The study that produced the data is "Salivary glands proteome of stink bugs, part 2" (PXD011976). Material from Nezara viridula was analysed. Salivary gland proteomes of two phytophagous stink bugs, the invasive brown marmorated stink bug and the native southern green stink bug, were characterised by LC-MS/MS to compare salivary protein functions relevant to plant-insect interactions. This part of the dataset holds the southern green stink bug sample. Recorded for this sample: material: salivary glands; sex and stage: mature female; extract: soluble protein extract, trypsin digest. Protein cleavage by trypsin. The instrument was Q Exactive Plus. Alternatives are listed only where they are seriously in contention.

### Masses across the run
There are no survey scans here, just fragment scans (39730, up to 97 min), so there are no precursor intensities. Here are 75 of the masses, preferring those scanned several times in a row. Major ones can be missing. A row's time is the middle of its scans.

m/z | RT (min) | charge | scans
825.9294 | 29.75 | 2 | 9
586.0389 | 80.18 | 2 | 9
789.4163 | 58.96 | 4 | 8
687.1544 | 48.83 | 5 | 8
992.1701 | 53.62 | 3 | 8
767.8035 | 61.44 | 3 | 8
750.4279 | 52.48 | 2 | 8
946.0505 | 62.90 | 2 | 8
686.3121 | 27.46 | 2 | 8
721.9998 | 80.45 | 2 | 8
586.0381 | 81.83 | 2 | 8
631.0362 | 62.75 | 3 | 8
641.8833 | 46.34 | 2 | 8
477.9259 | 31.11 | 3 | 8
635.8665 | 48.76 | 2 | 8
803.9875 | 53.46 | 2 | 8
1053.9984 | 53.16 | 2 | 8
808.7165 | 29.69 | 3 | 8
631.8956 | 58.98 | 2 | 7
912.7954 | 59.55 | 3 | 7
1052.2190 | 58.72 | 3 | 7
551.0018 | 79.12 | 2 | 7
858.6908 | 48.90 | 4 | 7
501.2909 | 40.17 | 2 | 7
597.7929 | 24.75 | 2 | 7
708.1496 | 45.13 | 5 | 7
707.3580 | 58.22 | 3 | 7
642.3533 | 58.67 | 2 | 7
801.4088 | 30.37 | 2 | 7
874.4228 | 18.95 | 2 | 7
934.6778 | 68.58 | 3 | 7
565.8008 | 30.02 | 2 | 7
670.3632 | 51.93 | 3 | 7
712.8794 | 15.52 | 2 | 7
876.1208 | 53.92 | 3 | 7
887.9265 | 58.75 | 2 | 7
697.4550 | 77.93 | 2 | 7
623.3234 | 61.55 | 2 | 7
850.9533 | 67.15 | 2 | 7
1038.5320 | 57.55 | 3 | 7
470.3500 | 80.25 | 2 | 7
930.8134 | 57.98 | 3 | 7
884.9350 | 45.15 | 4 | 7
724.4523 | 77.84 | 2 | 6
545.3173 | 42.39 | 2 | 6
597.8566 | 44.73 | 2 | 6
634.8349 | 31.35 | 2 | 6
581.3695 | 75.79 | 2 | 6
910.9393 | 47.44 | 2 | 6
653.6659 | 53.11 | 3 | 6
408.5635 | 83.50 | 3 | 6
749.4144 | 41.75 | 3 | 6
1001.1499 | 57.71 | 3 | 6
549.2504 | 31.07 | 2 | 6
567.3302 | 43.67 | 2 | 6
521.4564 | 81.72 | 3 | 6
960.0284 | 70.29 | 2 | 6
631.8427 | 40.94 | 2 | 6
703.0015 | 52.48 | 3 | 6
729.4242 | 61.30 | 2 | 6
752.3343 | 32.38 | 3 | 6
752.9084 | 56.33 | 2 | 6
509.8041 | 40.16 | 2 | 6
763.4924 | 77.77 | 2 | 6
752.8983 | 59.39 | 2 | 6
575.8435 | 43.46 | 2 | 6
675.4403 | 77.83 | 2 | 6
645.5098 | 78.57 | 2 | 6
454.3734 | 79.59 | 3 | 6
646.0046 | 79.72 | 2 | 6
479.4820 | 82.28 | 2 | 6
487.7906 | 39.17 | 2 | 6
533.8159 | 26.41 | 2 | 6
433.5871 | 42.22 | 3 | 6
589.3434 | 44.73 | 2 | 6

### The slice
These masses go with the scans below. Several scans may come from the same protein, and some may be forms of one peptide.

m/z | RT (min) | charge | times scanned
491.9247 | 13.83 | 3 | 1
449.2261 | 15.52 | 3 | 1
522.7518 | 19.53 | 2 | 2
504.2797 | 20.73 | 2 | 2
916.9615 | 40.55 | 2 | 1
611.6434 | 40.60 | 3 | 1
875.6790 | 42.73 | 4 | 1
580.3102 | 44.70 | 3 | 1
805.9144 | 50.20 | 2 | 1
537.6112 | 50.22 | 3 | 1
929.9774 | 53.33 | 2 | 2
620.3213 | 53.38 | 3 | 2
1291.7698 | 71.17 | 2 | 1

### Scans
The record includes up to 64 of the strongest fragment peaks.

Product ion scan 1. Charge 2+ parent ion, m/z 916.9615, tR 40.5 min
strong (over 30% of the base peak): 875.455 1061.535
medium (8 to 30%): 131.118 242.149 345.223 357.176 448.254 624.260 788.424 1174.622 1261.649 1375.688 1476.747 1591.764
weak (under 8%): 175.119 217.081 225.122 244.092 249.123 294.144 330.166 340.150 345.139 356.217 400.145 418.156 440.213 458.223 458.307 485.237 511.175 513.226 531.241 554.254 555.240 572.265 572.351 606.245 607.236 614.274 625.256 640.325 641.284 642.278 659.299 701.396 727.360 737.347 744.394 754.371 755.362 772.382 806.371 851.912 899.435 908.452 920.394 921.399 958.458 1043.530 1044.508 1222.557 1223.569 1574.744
Proposed peptide: LQDTNSIWSSENLGLR (confidence 99%)
Protein: Family 31 glucosidase KIAA1161 (NEZAVI_LOCUS15008, A0A9P0HS96)
Identified fragments: 175.119 is y1 | 217.081 is internal DT | 225.122 is b2-NH3 | 242.149 is b2 | 244.092 is internal QD | 340.150 is b3-NH3 | 345.139 is internal QDT | 345.223 is y3 | 357.176 is b3 | 418.156 is internal DTNS | 440.213 is b4-H2O | 458.223 is b4 | 458.307 is y4 | 554.254 is b5-H2O | 555.240 is b5-NH3 | 572.265 is b5 | 572.351 is y5 | 641.284 is b6-H2O | 659.299 is b6 | 701.396 is y6 | 754.371 is b7-H2O | 755.362 is b7-NH3 | 772.382 is b7 | 788.424 is y7 | 875.455 is y8 | 908.452 is p-NH3²⁺ | 958.458 is b8 | 1043.530 is y9-H2O | 1044.508 is y9-NH3 | 1061.535 is y9 | 1174.622 is y10 | 1261.649 is y11 | 1375.688 is y12 | 1476.747 is y13 | 1574.744 is y14-NH3 | 1591.764 is y14

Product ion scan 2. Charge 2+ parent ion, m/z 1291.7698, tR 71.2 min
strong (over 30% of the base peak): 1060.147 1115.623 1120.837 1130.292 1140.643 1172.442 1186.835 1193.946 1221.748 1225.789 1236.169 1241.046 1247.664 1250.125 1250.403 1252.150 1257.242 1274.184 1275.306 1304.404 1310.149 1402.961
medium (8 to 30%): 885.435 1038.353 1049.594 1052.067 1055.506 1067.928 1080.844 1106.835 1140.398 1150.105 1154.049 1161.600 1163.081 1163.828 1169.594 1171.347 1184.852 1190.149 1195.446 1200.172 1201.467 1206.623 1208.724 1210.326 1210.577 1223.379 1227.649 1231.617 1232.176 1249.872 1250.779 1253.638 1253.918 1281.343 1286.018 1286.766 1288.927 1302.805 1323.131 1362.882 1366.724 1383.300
Proposed peptide: none found

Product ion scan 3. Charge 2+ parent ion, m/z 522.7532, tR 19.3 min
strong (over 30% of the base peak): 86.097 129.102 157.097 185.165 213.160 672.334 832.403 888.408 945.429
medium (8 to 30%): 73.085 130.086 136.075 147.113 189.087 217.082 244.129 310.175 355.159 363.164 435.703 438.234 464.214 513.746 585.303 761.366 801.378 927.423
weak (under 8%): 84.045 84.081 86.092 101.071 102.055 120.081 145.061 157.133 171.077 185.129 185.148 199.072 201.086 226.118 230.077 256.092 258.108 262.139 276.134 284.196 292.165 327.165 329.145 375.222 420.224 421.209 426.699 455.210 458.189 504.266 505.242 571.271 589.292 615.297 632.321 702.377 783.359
Proposed peptide: VGSESFQYK (confidence 99%)
Protein: Family 31 glucosidase KIAA1161 (NEZAVI_LOCUS15008, A0A9P0HS96)
Identified fragments: 84.045 is E-H2O immonium | 84.081 is K-NH3 immonium | 101.071 is Q immonium | 102.055 is E immonium | 120.081 is F immonium | 129.102 is a2 | 130.086 is y1-NH3 | 136.075 is Y immonium | 145.061 is internal GS | 147.113 is y1 | 157.097 is b2 | 189.087 is internal SE-CO | 199.072 is internal SE-H2O | 217.082 is internal SE | 226.118 is b3-H2O | 244.129 is b3 | 276.134 is internal FQ | 292.165 is y2-H2O | 310.175 is y2 | 355.159 is b4-H2O | 363.164 is internal SFQ | 420.224 is y3-H2O | 421.209 is y3-NH3 | 435.703 is y7-H2O²⁺ | 438.234 is y3 | 464.214 is y8-H2O²⁺ | 513.746 is p-H2O²⁺ | 585.303 is y4 | 672.334 is y5 | 783.359 is y6-H2O | 801.378 is y6 | 888.408 is y7 | 927.423 is y8-H2O | 945.429 is y8
Probably mixed in: VLAEQELDK, charge 2, m/z 522.78; its peaks: 213.160 is b2 | 262.139 is y2 | 284.196 is b3 | 375.222 is y3 | 504.266 is y4 | 632.321 is y5 | 761.366 is y6 | 832.403 is y7

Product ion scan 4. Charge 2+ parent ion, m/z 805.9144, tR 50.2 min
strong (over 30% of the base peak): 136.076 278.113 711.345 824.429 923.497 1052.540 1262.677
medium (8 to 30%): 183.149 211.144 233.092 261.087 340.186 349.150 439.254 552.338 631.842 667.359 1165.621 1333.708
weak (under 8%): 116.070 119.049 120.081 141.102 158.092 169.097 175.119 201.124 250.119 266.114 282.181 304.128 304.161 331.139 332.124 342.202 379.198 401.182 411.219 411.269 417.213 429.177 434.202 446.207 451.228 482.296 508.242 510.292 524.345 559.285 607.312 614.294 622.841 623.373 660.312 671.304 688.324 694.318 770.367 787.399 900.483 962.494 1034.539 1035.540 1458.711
Proposed peptide: YNAPLEVLPYFER (confidence 99%)
Protein: Family 31 glucosidase KIAA1161 (NEZAVI_LOCUS15008, A0A9P0HS96)
Identified fragments: 120.081 is F immonium | 136.076 is Y immonium | 141.102 is internal AP-CO | 158.092 is y1-NH3 | 169.097 is internal AP | 175.119 is y1 | 183.149 is internal PL-CO | 211.144 is internal PL | 250.119 is a2 | 261.087 is b2-NH3 | 278.113 is b2 | 282.181 is internal APL | 304.161 is y2 | 331.139 is b3-H2O | 332.124 is b3-NH3 | 340.186 is internal PLE | 342.202 is internal LEV | 349.150 is b3 | 429.177 is b4-NH3 | 434.202 is y3-NH3 | 439.254 is internal PLEV | 446.207 is b4 | 451.228 is y3 | 552.338 is internal PLEVL | 559.285 is b5 | 614.294 is y4 | 622.841 is y10-H2O²⁺ | 631.842 is y10²⁺ | 667.359 is y11²⁺ | 671.304 is b6-NH3 | 688.324 is b6 | 694.318 is y5-NH3 | 711.345 is y5 | 770.367 is b7-NH3 | 787.399 is b7 | 824.429 is y6 | 900.483 is b8 | 923.497 is y7 | 1052.540 is y8 | 1165.621 is y9 | 1262.677 is y10 | 1333.708 is y11

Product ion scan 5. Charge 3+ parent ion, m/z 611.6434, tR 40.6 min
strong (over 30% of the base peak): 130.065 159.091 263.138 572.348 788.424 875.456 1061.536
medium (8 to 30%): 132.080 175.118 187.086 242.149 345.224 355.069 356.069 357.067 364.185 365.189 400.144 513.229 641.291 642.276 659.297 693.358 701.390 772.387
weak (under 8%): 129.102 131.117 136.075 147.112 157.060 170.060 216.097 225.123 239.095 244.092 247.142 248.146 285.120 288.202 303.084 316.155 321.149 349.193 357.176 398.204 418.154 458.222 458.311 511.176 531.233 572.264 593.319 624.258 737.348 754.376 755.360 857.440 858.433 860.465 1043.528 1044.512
The same neutral mass as scan 1, in a different charge state and at about the same time. Recurring here: scan 1's y1, y3, y4, y5, y6, y7, y8 and y9.
Proposed peptide: LQDTNSIWSSENLGLR (confidence 99%)
Protein: Family 31 glucosidase KIAA1161 (NEZAVI_LOCUS15008, A0A9P0HS96)
Identified fragments: 159.091 is W immonium | 175.118 is y1 | 216.097 is internal TN | 225.123 is b2-NH3 | 242.149 is b2 | 244.092 is internal QD | 288.202 is y2 | 345.224 is y3 | 357.176 is b3 | 418.154 is internal DTNS | 458.222 is b4 | 458.311 is y4 | 572.264 is b5 | 572.348 is y5 | 641.291 is b6-H2O | 642.276 is b6-NH3 | 659.297 is b6 | 701.390 is y6 | 754.376 is b7-H2O | 755.360 is b7-NH3 | 772.387 is b7 | 788.424 is y7 | 857.440 is y8-H2O | 858.433 is y8-NH3 | 875.456 is y8 | 1043.528 is y9-H2O | 1044.512 is y9-NH3 | 1061.536 is y9

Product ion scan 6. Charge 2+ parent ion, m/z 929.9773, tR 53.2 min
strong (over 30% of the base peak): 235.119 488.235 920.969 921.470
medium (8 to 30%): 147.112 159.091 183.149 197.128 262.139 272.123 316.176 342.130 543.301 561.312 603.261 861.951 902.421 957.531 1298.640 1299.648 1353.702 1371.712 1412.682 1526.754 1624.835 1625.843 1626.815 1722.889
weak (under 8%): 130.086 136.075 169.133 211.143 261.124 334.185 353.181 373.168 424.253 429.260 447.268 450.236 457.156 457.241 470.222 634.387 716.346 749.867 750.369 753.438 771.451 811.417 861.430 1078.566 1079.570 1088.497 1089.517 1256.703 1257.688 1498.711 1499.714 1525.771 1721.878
Proposed peptide: HPVINPIWWIDPEDK (confidence 99%)
Protein: Family 31 glucosidase KIAA1161 (NEZAVI_LOCUS15008, A0A9P0HS96)
Identified fragments: 130.086 is y1-NH3 | 147.112 is y1 | 159.091 is W immonium | 169.133 is internal PV-CO | 183.149 is internal PI-CO | 197.128 is internal PV | 211.143 is internal PI | 235.119 is b2 | 262.139 is y2 | 316.176 is b3-H2O | 334.185 is b3 | 342.130 is internal DPE | 373.168 is y3-H2O | 424.253 is internal PVIN | 429.260 is b4-H2O | 447.268 is b4 | 457.156 is internal DPED | 470.222 is y4-H2O | 488.235 is y4 | 543.301 is b5-H2O | 561.312 is b5 | 603.261 is y5 | 634.387 is internal PVINPI | 716.346 is y6 | 753.438 is b7-H2O | 771.451 is b7 | 811.417 is internal PIWWID | 902.421 is y7 | 920.969 is p-H2O²⁺ | 921.470 is p-NH3²⁺ | 957.531 is b8 | 1088.497 is y8 | 1256.703 is b10 | 1298.640 is y10 | 1299.648 is y10 iso1 | 1353.702 is b11-H2O | 1371.712 is b11 | 1412.682 is y11 | 1525.771 is y12 | 1624.835 is y13 | 1625.843 is y13 iso1 | 1721.878 is y14

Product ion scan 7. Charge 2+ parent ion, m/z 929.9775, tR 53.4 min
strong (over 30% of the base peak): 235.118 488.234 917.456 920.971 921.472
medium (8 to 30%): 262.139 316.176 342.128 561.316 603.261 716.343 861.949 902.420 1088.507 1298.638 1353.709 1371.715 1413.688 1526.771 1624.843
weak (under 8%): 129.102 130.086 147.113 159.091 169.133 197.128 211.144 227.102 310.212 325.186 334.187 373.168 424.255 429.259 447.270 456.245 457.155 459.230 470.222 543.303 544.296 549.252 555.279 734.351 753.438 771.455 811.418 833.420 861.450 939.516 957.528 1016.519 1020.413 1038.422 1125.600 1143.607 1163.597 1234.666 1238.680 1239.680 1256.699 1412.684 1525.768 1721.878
Same precursor as scan 6 and at about the same time. Recurring here: scan 6's y6, y7, y8, y10, y11, y12, y13 and y14.
Proposed peptide: HPVINPIWWIDPEDK (confidence 99%)
Protein: Family 31 glucosidase KIAA1161 (NEZAVI_LOCUS15008, A0A9P0HS96)
Identified fragments: 129.102 is y1-H2O | 130.086 is y1-NH3 | 147.113 is y1 | 159.091 is W immonium | 169.133 is internal PV-CO | 197.128 is internal PV | 211.144 is internal PI | 227.102 is internal PE | 235.118 is b2 | 262.139 is y2 | 310.212 is internal PVI | 316.176 is b3-H2O | 325.186 is internal INP | 334.187 is b3 | 342.128 is internal DPE | 373.168 is y3-H2O | 424.255 is internal PVIN | 429.259 is b4-H2O | 447.270 is b4 | 457.155 is internal DPED | 470.222 is y4-H2O | 488.234 is y4 | 543.303 is b5-H2O | 561.316 is b5 | 603.261 is y5 | 716.343 is y6 | 753.438 is b7-H2O | 771.455 is b7 | 811.418 is internal PIWWID | 861.450 is y14²⁺ | 861.949 is y14²⁺ iso1 | 902.420 is y7 | 920.971 is p-H2O²⁺ | 921.472 is p-NH3²⁺ | 939.516 is b8-H2O | 957.528 is b8 | 1088.507 is y8 | 1125.600 is b9-H2O | 1143.607 is b9 | 1238.680 is b10-H2O | 1239.680 is b10-H2O iso1 | 1256.699 is b10 | 1298.638 is y10 | 1353.709 is b11-H2O | 1371.715 is b11 | 1412.684 is y11 | 1413.688 is y11 iso1 | 1525.768 is y12 | 1526.771 is y12 iso1 | 1624.843 is y13 | 1721.878 is y14

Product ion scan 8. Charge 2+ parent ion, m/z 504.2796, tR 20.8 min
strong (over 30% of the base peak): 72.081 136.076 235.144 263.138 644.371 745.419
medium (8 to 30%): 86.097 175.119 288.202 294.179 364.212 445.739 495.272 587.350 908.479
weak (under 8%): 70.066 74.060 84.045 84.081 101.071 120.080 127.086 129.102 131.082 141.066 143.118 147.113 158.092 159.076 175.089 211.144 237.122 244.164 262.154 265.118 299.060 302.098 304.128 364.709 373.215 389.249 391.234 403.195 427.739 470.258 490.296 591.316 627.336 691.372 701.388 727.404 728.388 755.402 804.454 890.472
Proposed peptide: VYTGPTTLR (confidence 99%)
Protein: Family 31 glucosidase KIAA1161 (NEZAVI_LOCUS15008, A0A9P0HS96)
Identified fragments: 70.066 is P immonium | 72.081 is V immonium | 74.060 is T immonium | 86.097 is L/I immonium | 131.082 is internal TG-CO | 136.076 is Y immonium | 141.066 is internal TG-H2O | 158.092 is y1-NH3 | 159.076 is internal TG | 175.119 is y1 | 235.144 is a2 | 237.122 is internal YT-CO | 263.138 is b2 | 265.118 is internal YT | 288.202 is y2 | 294.179 is y5²⁺ | 373.215 is y7²⁺ | 389.249 is y3 | 403.195 is b4-H2O | 445.739 is y8-H2O²⁺ | 490.296 is y4 | 495.272 is p-H2O²⁺ | 587.350 is y5 | 644.371 is y6 | 727.404 is y7-H2O | 728.388 is y7-NH3 | 745.419 is y7 | 890.472 is y8-H2O | 908.479 is y8

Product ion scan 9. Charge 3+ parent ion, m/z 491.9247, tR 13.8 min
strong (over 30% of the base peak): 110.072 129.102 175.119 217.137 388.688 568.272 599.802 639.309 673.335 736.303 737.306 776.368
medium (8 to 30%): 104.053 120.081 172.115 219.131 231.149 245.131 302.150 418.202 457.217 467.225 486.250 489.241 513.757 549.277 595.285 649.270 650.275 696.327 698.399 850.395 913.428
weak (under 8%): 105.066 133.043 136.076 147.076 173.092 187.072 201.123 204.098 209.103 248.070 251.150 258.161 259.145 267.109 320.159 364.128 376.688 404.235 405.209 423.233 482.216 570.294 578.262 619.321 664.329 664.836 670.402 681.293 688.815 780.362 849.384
Proposed peptide: KFTALHHAYTER (confidence 99%)
Protein: Family 31 glucosidase KIAA1161 (NEZAVI_LOCUS15008, A0A9P0HS96)
Identified fragments: 110.072 is H immonium | 120.081 is F immonium | 136.076 is Y immonium | 173.092 is internal TA | 175.119 is y1 | 209.103 is internal HA | 251.150 is internal LH | 258.161 is b2-H2O | 259.145 is b2-NH3 | 320.159 is y5²⁺ | 388.688 is y6²⁺ | 405.209 is y3 | 423.233 is internal TALH | 457.217 is y7²⁺ | 486.250 is p-NH3³⁺ | 513.757 is y8²⁺ | 549.277 is y9²⁺ | 568.272 is y4 | 599.802 is y10²⁺ | 639.309 is y5 | 664.329 is y11-H2O²⁺ | 664.836 is y11-H2O²⁺ iso1 | 670.402 is a6 | 673.335 is y11²⁺ | 698.399 is b6 | 776.368 is y6 | 913.428 is y7

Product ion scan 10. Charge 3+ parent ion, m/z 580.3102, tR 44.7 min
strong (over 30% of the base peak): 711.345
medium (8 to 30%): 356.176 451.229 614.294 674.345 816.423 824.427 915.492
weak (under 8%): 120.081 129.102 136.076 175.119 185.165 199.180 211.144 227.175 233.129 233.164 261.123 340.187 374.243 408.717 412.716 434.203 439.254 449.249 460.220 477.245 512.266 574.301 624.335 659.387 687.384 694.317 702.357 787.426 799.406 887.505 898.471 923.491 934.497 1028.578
Against scan 4, the neutral mass is about 128.09 Da heavier. Shared peaks include scan 4's y1, y3, y4, y5, y6 and y7. Shifted by that mass: that scan's b3 to 477.245 (b4 here), b4 to 574.301 (b5 here), b5 to 687.384 (b6 here), b6 to 816.423 (b7 here), b7 to 915.492 (b8 here).
Proposed peptide: KYNAPLEVLPYFER (confidence 99%)
Protein: Family 31 glucosidase KIAA1161 (NEZAVI_LOCUS15008, A0A9P0HS96)
Identified fragments: 120.081 is F immonium | 136.076 is Y immonium | 175.119 is y1 | 211.144 is internal PL | 233.129 is internal PY-CO | 261.123 is internal PY | 340.187 is internal PLE | 356.176 is y5²⁺ | 408.717 is b7²⁺ | 412.716 is y6²⁺ | 434.203 is y3-NH3 | 439.254 is internal PLEV | 449.249 is b8-H2O²⁺ | 451.229 is y3 | 460.220 is b4-NH3 | 477.245 is b4 | 574.301 is b5 | 614.294 is y4 | 659.387 is a6 | 687.384 is b6 | 694.317 is y5-NH3 | 711.345 is y5 | 799.406 is b7-NH3 | 816.423 is b7 | 824.427 is y6 | 898.471 is b8-NH3 | 915.492 is b8 | 923.491 is y7 | 1028.578 is b9

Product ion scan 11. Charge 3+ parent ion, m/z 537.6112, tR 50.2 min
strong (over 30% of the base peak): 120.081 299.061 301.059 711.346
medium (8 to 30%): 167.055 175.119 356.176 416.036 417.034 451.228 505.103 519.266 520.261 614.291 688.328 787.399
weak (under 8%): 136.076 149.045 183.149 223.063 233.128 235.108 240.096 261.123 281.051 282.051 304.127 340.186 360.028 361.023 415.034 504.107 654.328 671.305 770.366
The same neutral mass as scan 4, in a different charge state and at about the same time. The peaks in common include that scan's b6, b7, y1, y3, y4 and y5.
Proposed peptide: YNAPLEVLPYFER (confidence 98%)
Protein: Family 31 glucosidase KIAA1161 (NEZAVI_LOCUS15008, A0A9P0HS96)
Identified fragments: 120.081 is F immonium | 136.076 is Y immonium | 175.119 is y1 | 233.128 is internal PY-CO | 261.123 is internal PY | 340.186 is internal PLE | 356.176 is y5²⁺ | 451.228 is y3 | 614.291 is y4 | 671.305 is b6-NH3 | 688.328 is b6 | 711.346 is y5 | 770.366 is b7-NH3 | 787.399 is b7

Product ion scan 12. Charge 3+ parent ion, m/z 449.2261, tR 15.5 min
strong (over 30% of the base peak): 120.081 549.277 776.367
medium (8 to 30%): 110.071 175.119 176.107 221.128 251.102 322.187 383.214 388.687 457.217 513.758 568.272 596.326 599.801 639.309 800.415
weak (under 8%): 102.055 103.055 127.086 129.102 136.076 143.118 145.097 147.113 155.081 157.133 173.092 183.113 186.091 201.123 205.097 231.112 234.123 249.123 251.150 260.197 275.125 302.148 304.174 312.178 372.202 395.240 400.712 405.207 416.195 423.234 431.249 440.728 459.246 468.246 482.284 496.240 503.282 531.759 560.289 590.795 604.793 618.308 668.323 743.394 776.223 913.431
Compared with scan 9, this peptide measures about 128.10 Da lighter. Recurring here: scan 9's y5, y6, y6²⁺, y7, y7²⁺, y8²⁺, y9²⁺ and y10²⁺.
Proposed peptide: FTALHHAYTER (confidence 99%)
Protein: Family 31 glucosidase KIAA1161 (NEZAVI_LOCUS15008, A0A9P0HS96)
Identified fragments: 102.055 is E immonium | 110.071 is H immonium | 120.081 is F immonium | 136.076 is Y immonium | 145.097 is internal TA-CO | 155.081 is internal TA-H2O | 173.092 is internal TA | 175.119 is y1 | 221.128 is a2 | 231.112 is b2-H2O | 249.123 is b2 | 251.150 is internal LH | 275.125 is internal HH | 302.148 is b3-H2O | 322.187 is internal ALH | 388.687 is y6²⁺ | 405.207 is y3 | 423.234 is internal TALH | 457.217 is y7²⁺ | 459.246 is internal ALHH | 513.758 is y8²⁺ | 549.277 is y9²⁺ | 568.272 is y4 | 590.795 is y10-H2O²⁺ | 599.801 is y10²⁺ | 639.309 is y5 | 776.367 is y6 | 913.431 is y7

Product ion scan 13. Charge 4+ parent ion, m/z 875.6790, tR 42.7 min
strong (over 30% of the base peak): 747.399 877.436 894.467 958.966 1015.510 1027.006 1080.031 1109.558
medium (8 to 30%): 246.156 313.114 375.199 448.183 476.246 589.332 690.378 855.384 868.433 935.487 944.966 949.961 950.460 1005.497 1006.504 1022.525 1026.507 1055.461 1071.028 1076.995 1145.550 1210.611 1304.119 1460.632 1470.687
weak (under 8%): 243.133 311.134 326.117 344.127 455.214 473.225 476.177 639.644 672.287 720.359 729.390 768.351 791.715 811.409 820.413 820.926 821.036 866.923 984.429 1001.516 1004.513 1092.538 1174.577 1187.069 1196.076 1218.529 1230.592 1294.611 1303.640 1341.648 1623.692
Proposed peptide: EQAVTLHRPNQYTTNYIEMTSQFGTLTEAR (confidence 99%)
Protein: Family 31 glucosidase KIAA1161 (NEZAVI_LOCUS15008, A0A9P0HS96)
Identified fragments: 243.133 is internal IE | 246.156 is y2 | 311.134 is b3-H2O | 375.199 is y3 | 448.183 is internal MTSQ | 476.246 is y4 | 589.332 is y5 | 639.644 is b16³⁺ | 690.378 is y6 | 720.359 is b18³⁺ | 729.390 is y7-H2O | 747.399 is y7 | 811.409 is b14-H2O²⁺ | 820.413 is b14²⁺ | 868.433 is b15-H2O²⁺ | 877.436 is b15²⁺ | 894.467 is y8 | 949.961 is b16-H2O²⁺ | 950.460 is b16-NH3²⁺ | 958.966 is b16²⁺ | 1004.513 is y9-H2O | 1005.497 is y9-NH3 | 1006.504 is b17-H2O²⁺ | 1015.510 is b17²⁺ | 1022.525 is y9 | 1071.028 is b18-H2O²⁺ | 1080.031 is b18²⁺ | 1092.538 is y10-NH3 | 1109.558 is y10 | 1145.550 is b19²⁺ | 1187.069 is b20-H2O²⁺ | 1196.076 is b20²⁺ | 1210.611 is y11 | 1230.592 is b21-H2O²⁺ | 1294.611 is b22-H2O²⁺ | 1341.648 is y12 | 1470.687 is y13

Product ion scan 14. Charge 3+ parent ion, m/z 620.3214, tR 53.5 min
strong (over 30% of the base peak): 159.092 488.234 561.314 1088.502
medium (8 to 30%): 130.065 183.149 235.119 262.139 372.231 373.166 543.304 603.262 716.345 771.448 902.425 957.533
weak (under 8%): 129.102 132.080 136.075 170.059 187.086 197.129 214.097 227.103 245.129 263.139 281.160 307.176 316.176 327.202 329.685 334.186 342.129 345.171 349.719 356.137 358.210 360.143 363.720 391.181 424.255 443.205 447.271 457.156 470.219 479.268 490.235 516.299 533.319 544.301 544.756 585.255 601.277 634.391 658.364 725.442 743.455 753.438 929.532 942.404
The same neutral mass as scan 7, at another charge and at about the same time. Shared peaks include that scan's b7, b8, y2, y4, y5, y6, y7 and y8.
Proposed peptide: HPVINPIWWIDPEDK (confidence 99%)
Protein: Family 31 glucosidase KIAA1161 (NEZAVI_LOCUS15008, A0A9P0HS96)
Identified fragments: 129.102 is y1-H2O | 159.092 is W immonium | 197.129 is internal PV | 227.103 is internal PE | 235.119 is b2 | 262.139 is y2 | 281.160 is b5²⁺ | 316.176 is b3-H2O | 327.202 is internal VIN | 329.685 is b6²⁺ | 334.186 is b3 | 342.129 is internal DPE | 345.171 is internal WW-CO | 373.166 is internal WW | 391.181 is y3 | 424.255 is internal PVIN | 443.205 is y7-NH3²⁺ | 447.271 is b4 | 457.156 is internal DPED | 470.219 is y4-H2O | 479.268 is b8²⁺ | 488.234 is y4 | 533.319 is a5 | 543.304 is b5-H2O | 544.756 is y8²⁺ | 561.314 is b5 | 585.255 is y5-H2O | 601.277 is internal WWID | 603.262 is y5 | 634.391 is internal PVINPI | 658.364 is b6 | 716.345 is y6 | 743.455 is a7 | 753.438 is b7-H2O | 771.448 is b7 | 902.425 is y7 | 929.532 is a8 | 957.533 is b8 | 1088.502 is y8

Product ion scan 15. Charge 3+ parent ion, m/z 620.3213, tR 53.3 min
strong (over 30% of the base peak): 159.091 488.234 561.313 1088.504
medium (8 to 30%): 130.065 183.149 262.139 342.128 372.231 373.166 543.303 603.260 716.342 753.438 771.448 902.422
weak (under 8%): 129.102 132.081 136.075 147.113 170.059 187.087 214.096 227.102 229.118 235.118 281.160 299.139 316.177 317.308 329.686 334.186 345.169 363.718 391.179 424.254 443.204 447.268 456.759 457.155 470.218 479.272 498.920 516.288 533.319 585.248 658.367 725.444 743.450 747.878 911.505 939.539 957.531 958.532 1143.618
The same precursor as scan 14 and at about the same time. The peaks in common include scan 14's b8²⁺, y2, y3, y4, y5, y6, y7 and y8.
Proposed peptide: HPVINPIWWIDPEDK (confidence 99%)
Protein: Family 31 glucosidase KIAA1161 (NEZAVI_LOCUS15008, A0A9P0HS96)
Identified fragments: 129.102 is y1-H2O | 147.113 is y1 | 159.091 is W immonium | 187.087 is y3-H2O²⁺ | 227.102 is internal PE | 229.118 is internal ID | 235.118 is b2 | 262.139 is y2 | 281.160 is b5²⁺ | 316.177 is b3-H2O | 329.686 is b6²⁺ | 334.186 is b3 | 342.128 is internal DPE | 345.169 is internal WW-CO | 373.166 is internal WW | 391.179 is y3 | 424.254 is internal PVIN | 443.204 is y7-NH3²⁺ | 447.268 is b4 | 457.155 is internal DPED | 470.218 is y4-H2O | 479.272 is b8²⁺ | 488.234 is y4 | 533.319 is a5 | 543.303 is b5-H2O | 561.313 is b5 | 585.248 is y5-H2O | 603.260 is y5 | 658.367 is b6 | 716.342 is y6 | 743.450 is a7 | 753.438 is b7-H2O | 771.448 is b7 | 902.422 is y7 | 957.531 is b8 | 958.532 is b8 iso1 | 1088.504 is y8

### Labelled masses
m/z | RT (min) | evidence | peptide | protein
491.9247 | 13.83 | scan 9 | KFTALHHAYTER | Family 31 glucosidase KIAA1161 (A0A9P0HS96)
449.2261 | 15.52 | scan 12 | FTALHHAYTER | Family 31 glucosidase KIAA1161 (A0A9P0HS96)
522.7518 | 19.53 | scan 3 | VGSESFQYK | Family 31 glucosidase KIAA1161 (A0A9P0HS96)
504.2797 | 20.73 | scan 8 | VYTGPTTLR | Family 31 glucosidase KIAA1161 (A0A9P0HS96)
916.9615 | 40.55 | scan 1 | LQDTNSIWSSENLGLR | Family 31 glucosidase KIAA1161 (A0A9P0HS96)
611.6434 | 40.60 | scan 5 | LQDTNSIWSSENLGLR | Family 31 glucosidase KIAA1161 (A0A9P0HS96)
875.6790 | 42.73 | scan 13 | EQAVTLHRPNQYTTNYIEMTSQFGTLTEAR | Family 31 glucosidase KIAA1161 (A0A9P0HS96)
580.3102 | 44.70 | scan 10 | KYNAPLEVLPYFER | Family 31 glucosidase KIAA1161 (A0A9P0HS96)
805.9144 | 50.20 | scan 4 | YNAPLEVLPYFER | Family 31 glucosidase KIAA1161 (A0A9P0HS96)
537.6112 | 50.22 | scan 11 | YNAPLEVLPYFER | Family 31 glucosidase KIAA1161 (A0A9P0HS96)
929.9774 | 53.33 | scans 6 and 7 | HPVINPIWWIDPEDK | Family 31 glucosidase KIAA1161 (A0A9P0HS96)
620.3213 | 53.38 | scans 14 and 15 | HPVINPIWWIDPEDK | Family 31 glucosidase KIAA1161 (A0A9P0HS96)
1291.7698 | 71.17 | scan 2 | unknown | -

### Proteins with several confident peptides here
- Scans 1, 3, 4, 5, 6, 7, 8, 9, 10, 11, 12, 13, 14 and 15: 9 peptides of Family 31 glucosidase KIAA1161 (NEZAVI_LOCUS15008, A0A9P0HS96). These scans cover residues 415-453, 458-473, 541-552, 562-576 and 621-643 of its 646 residues.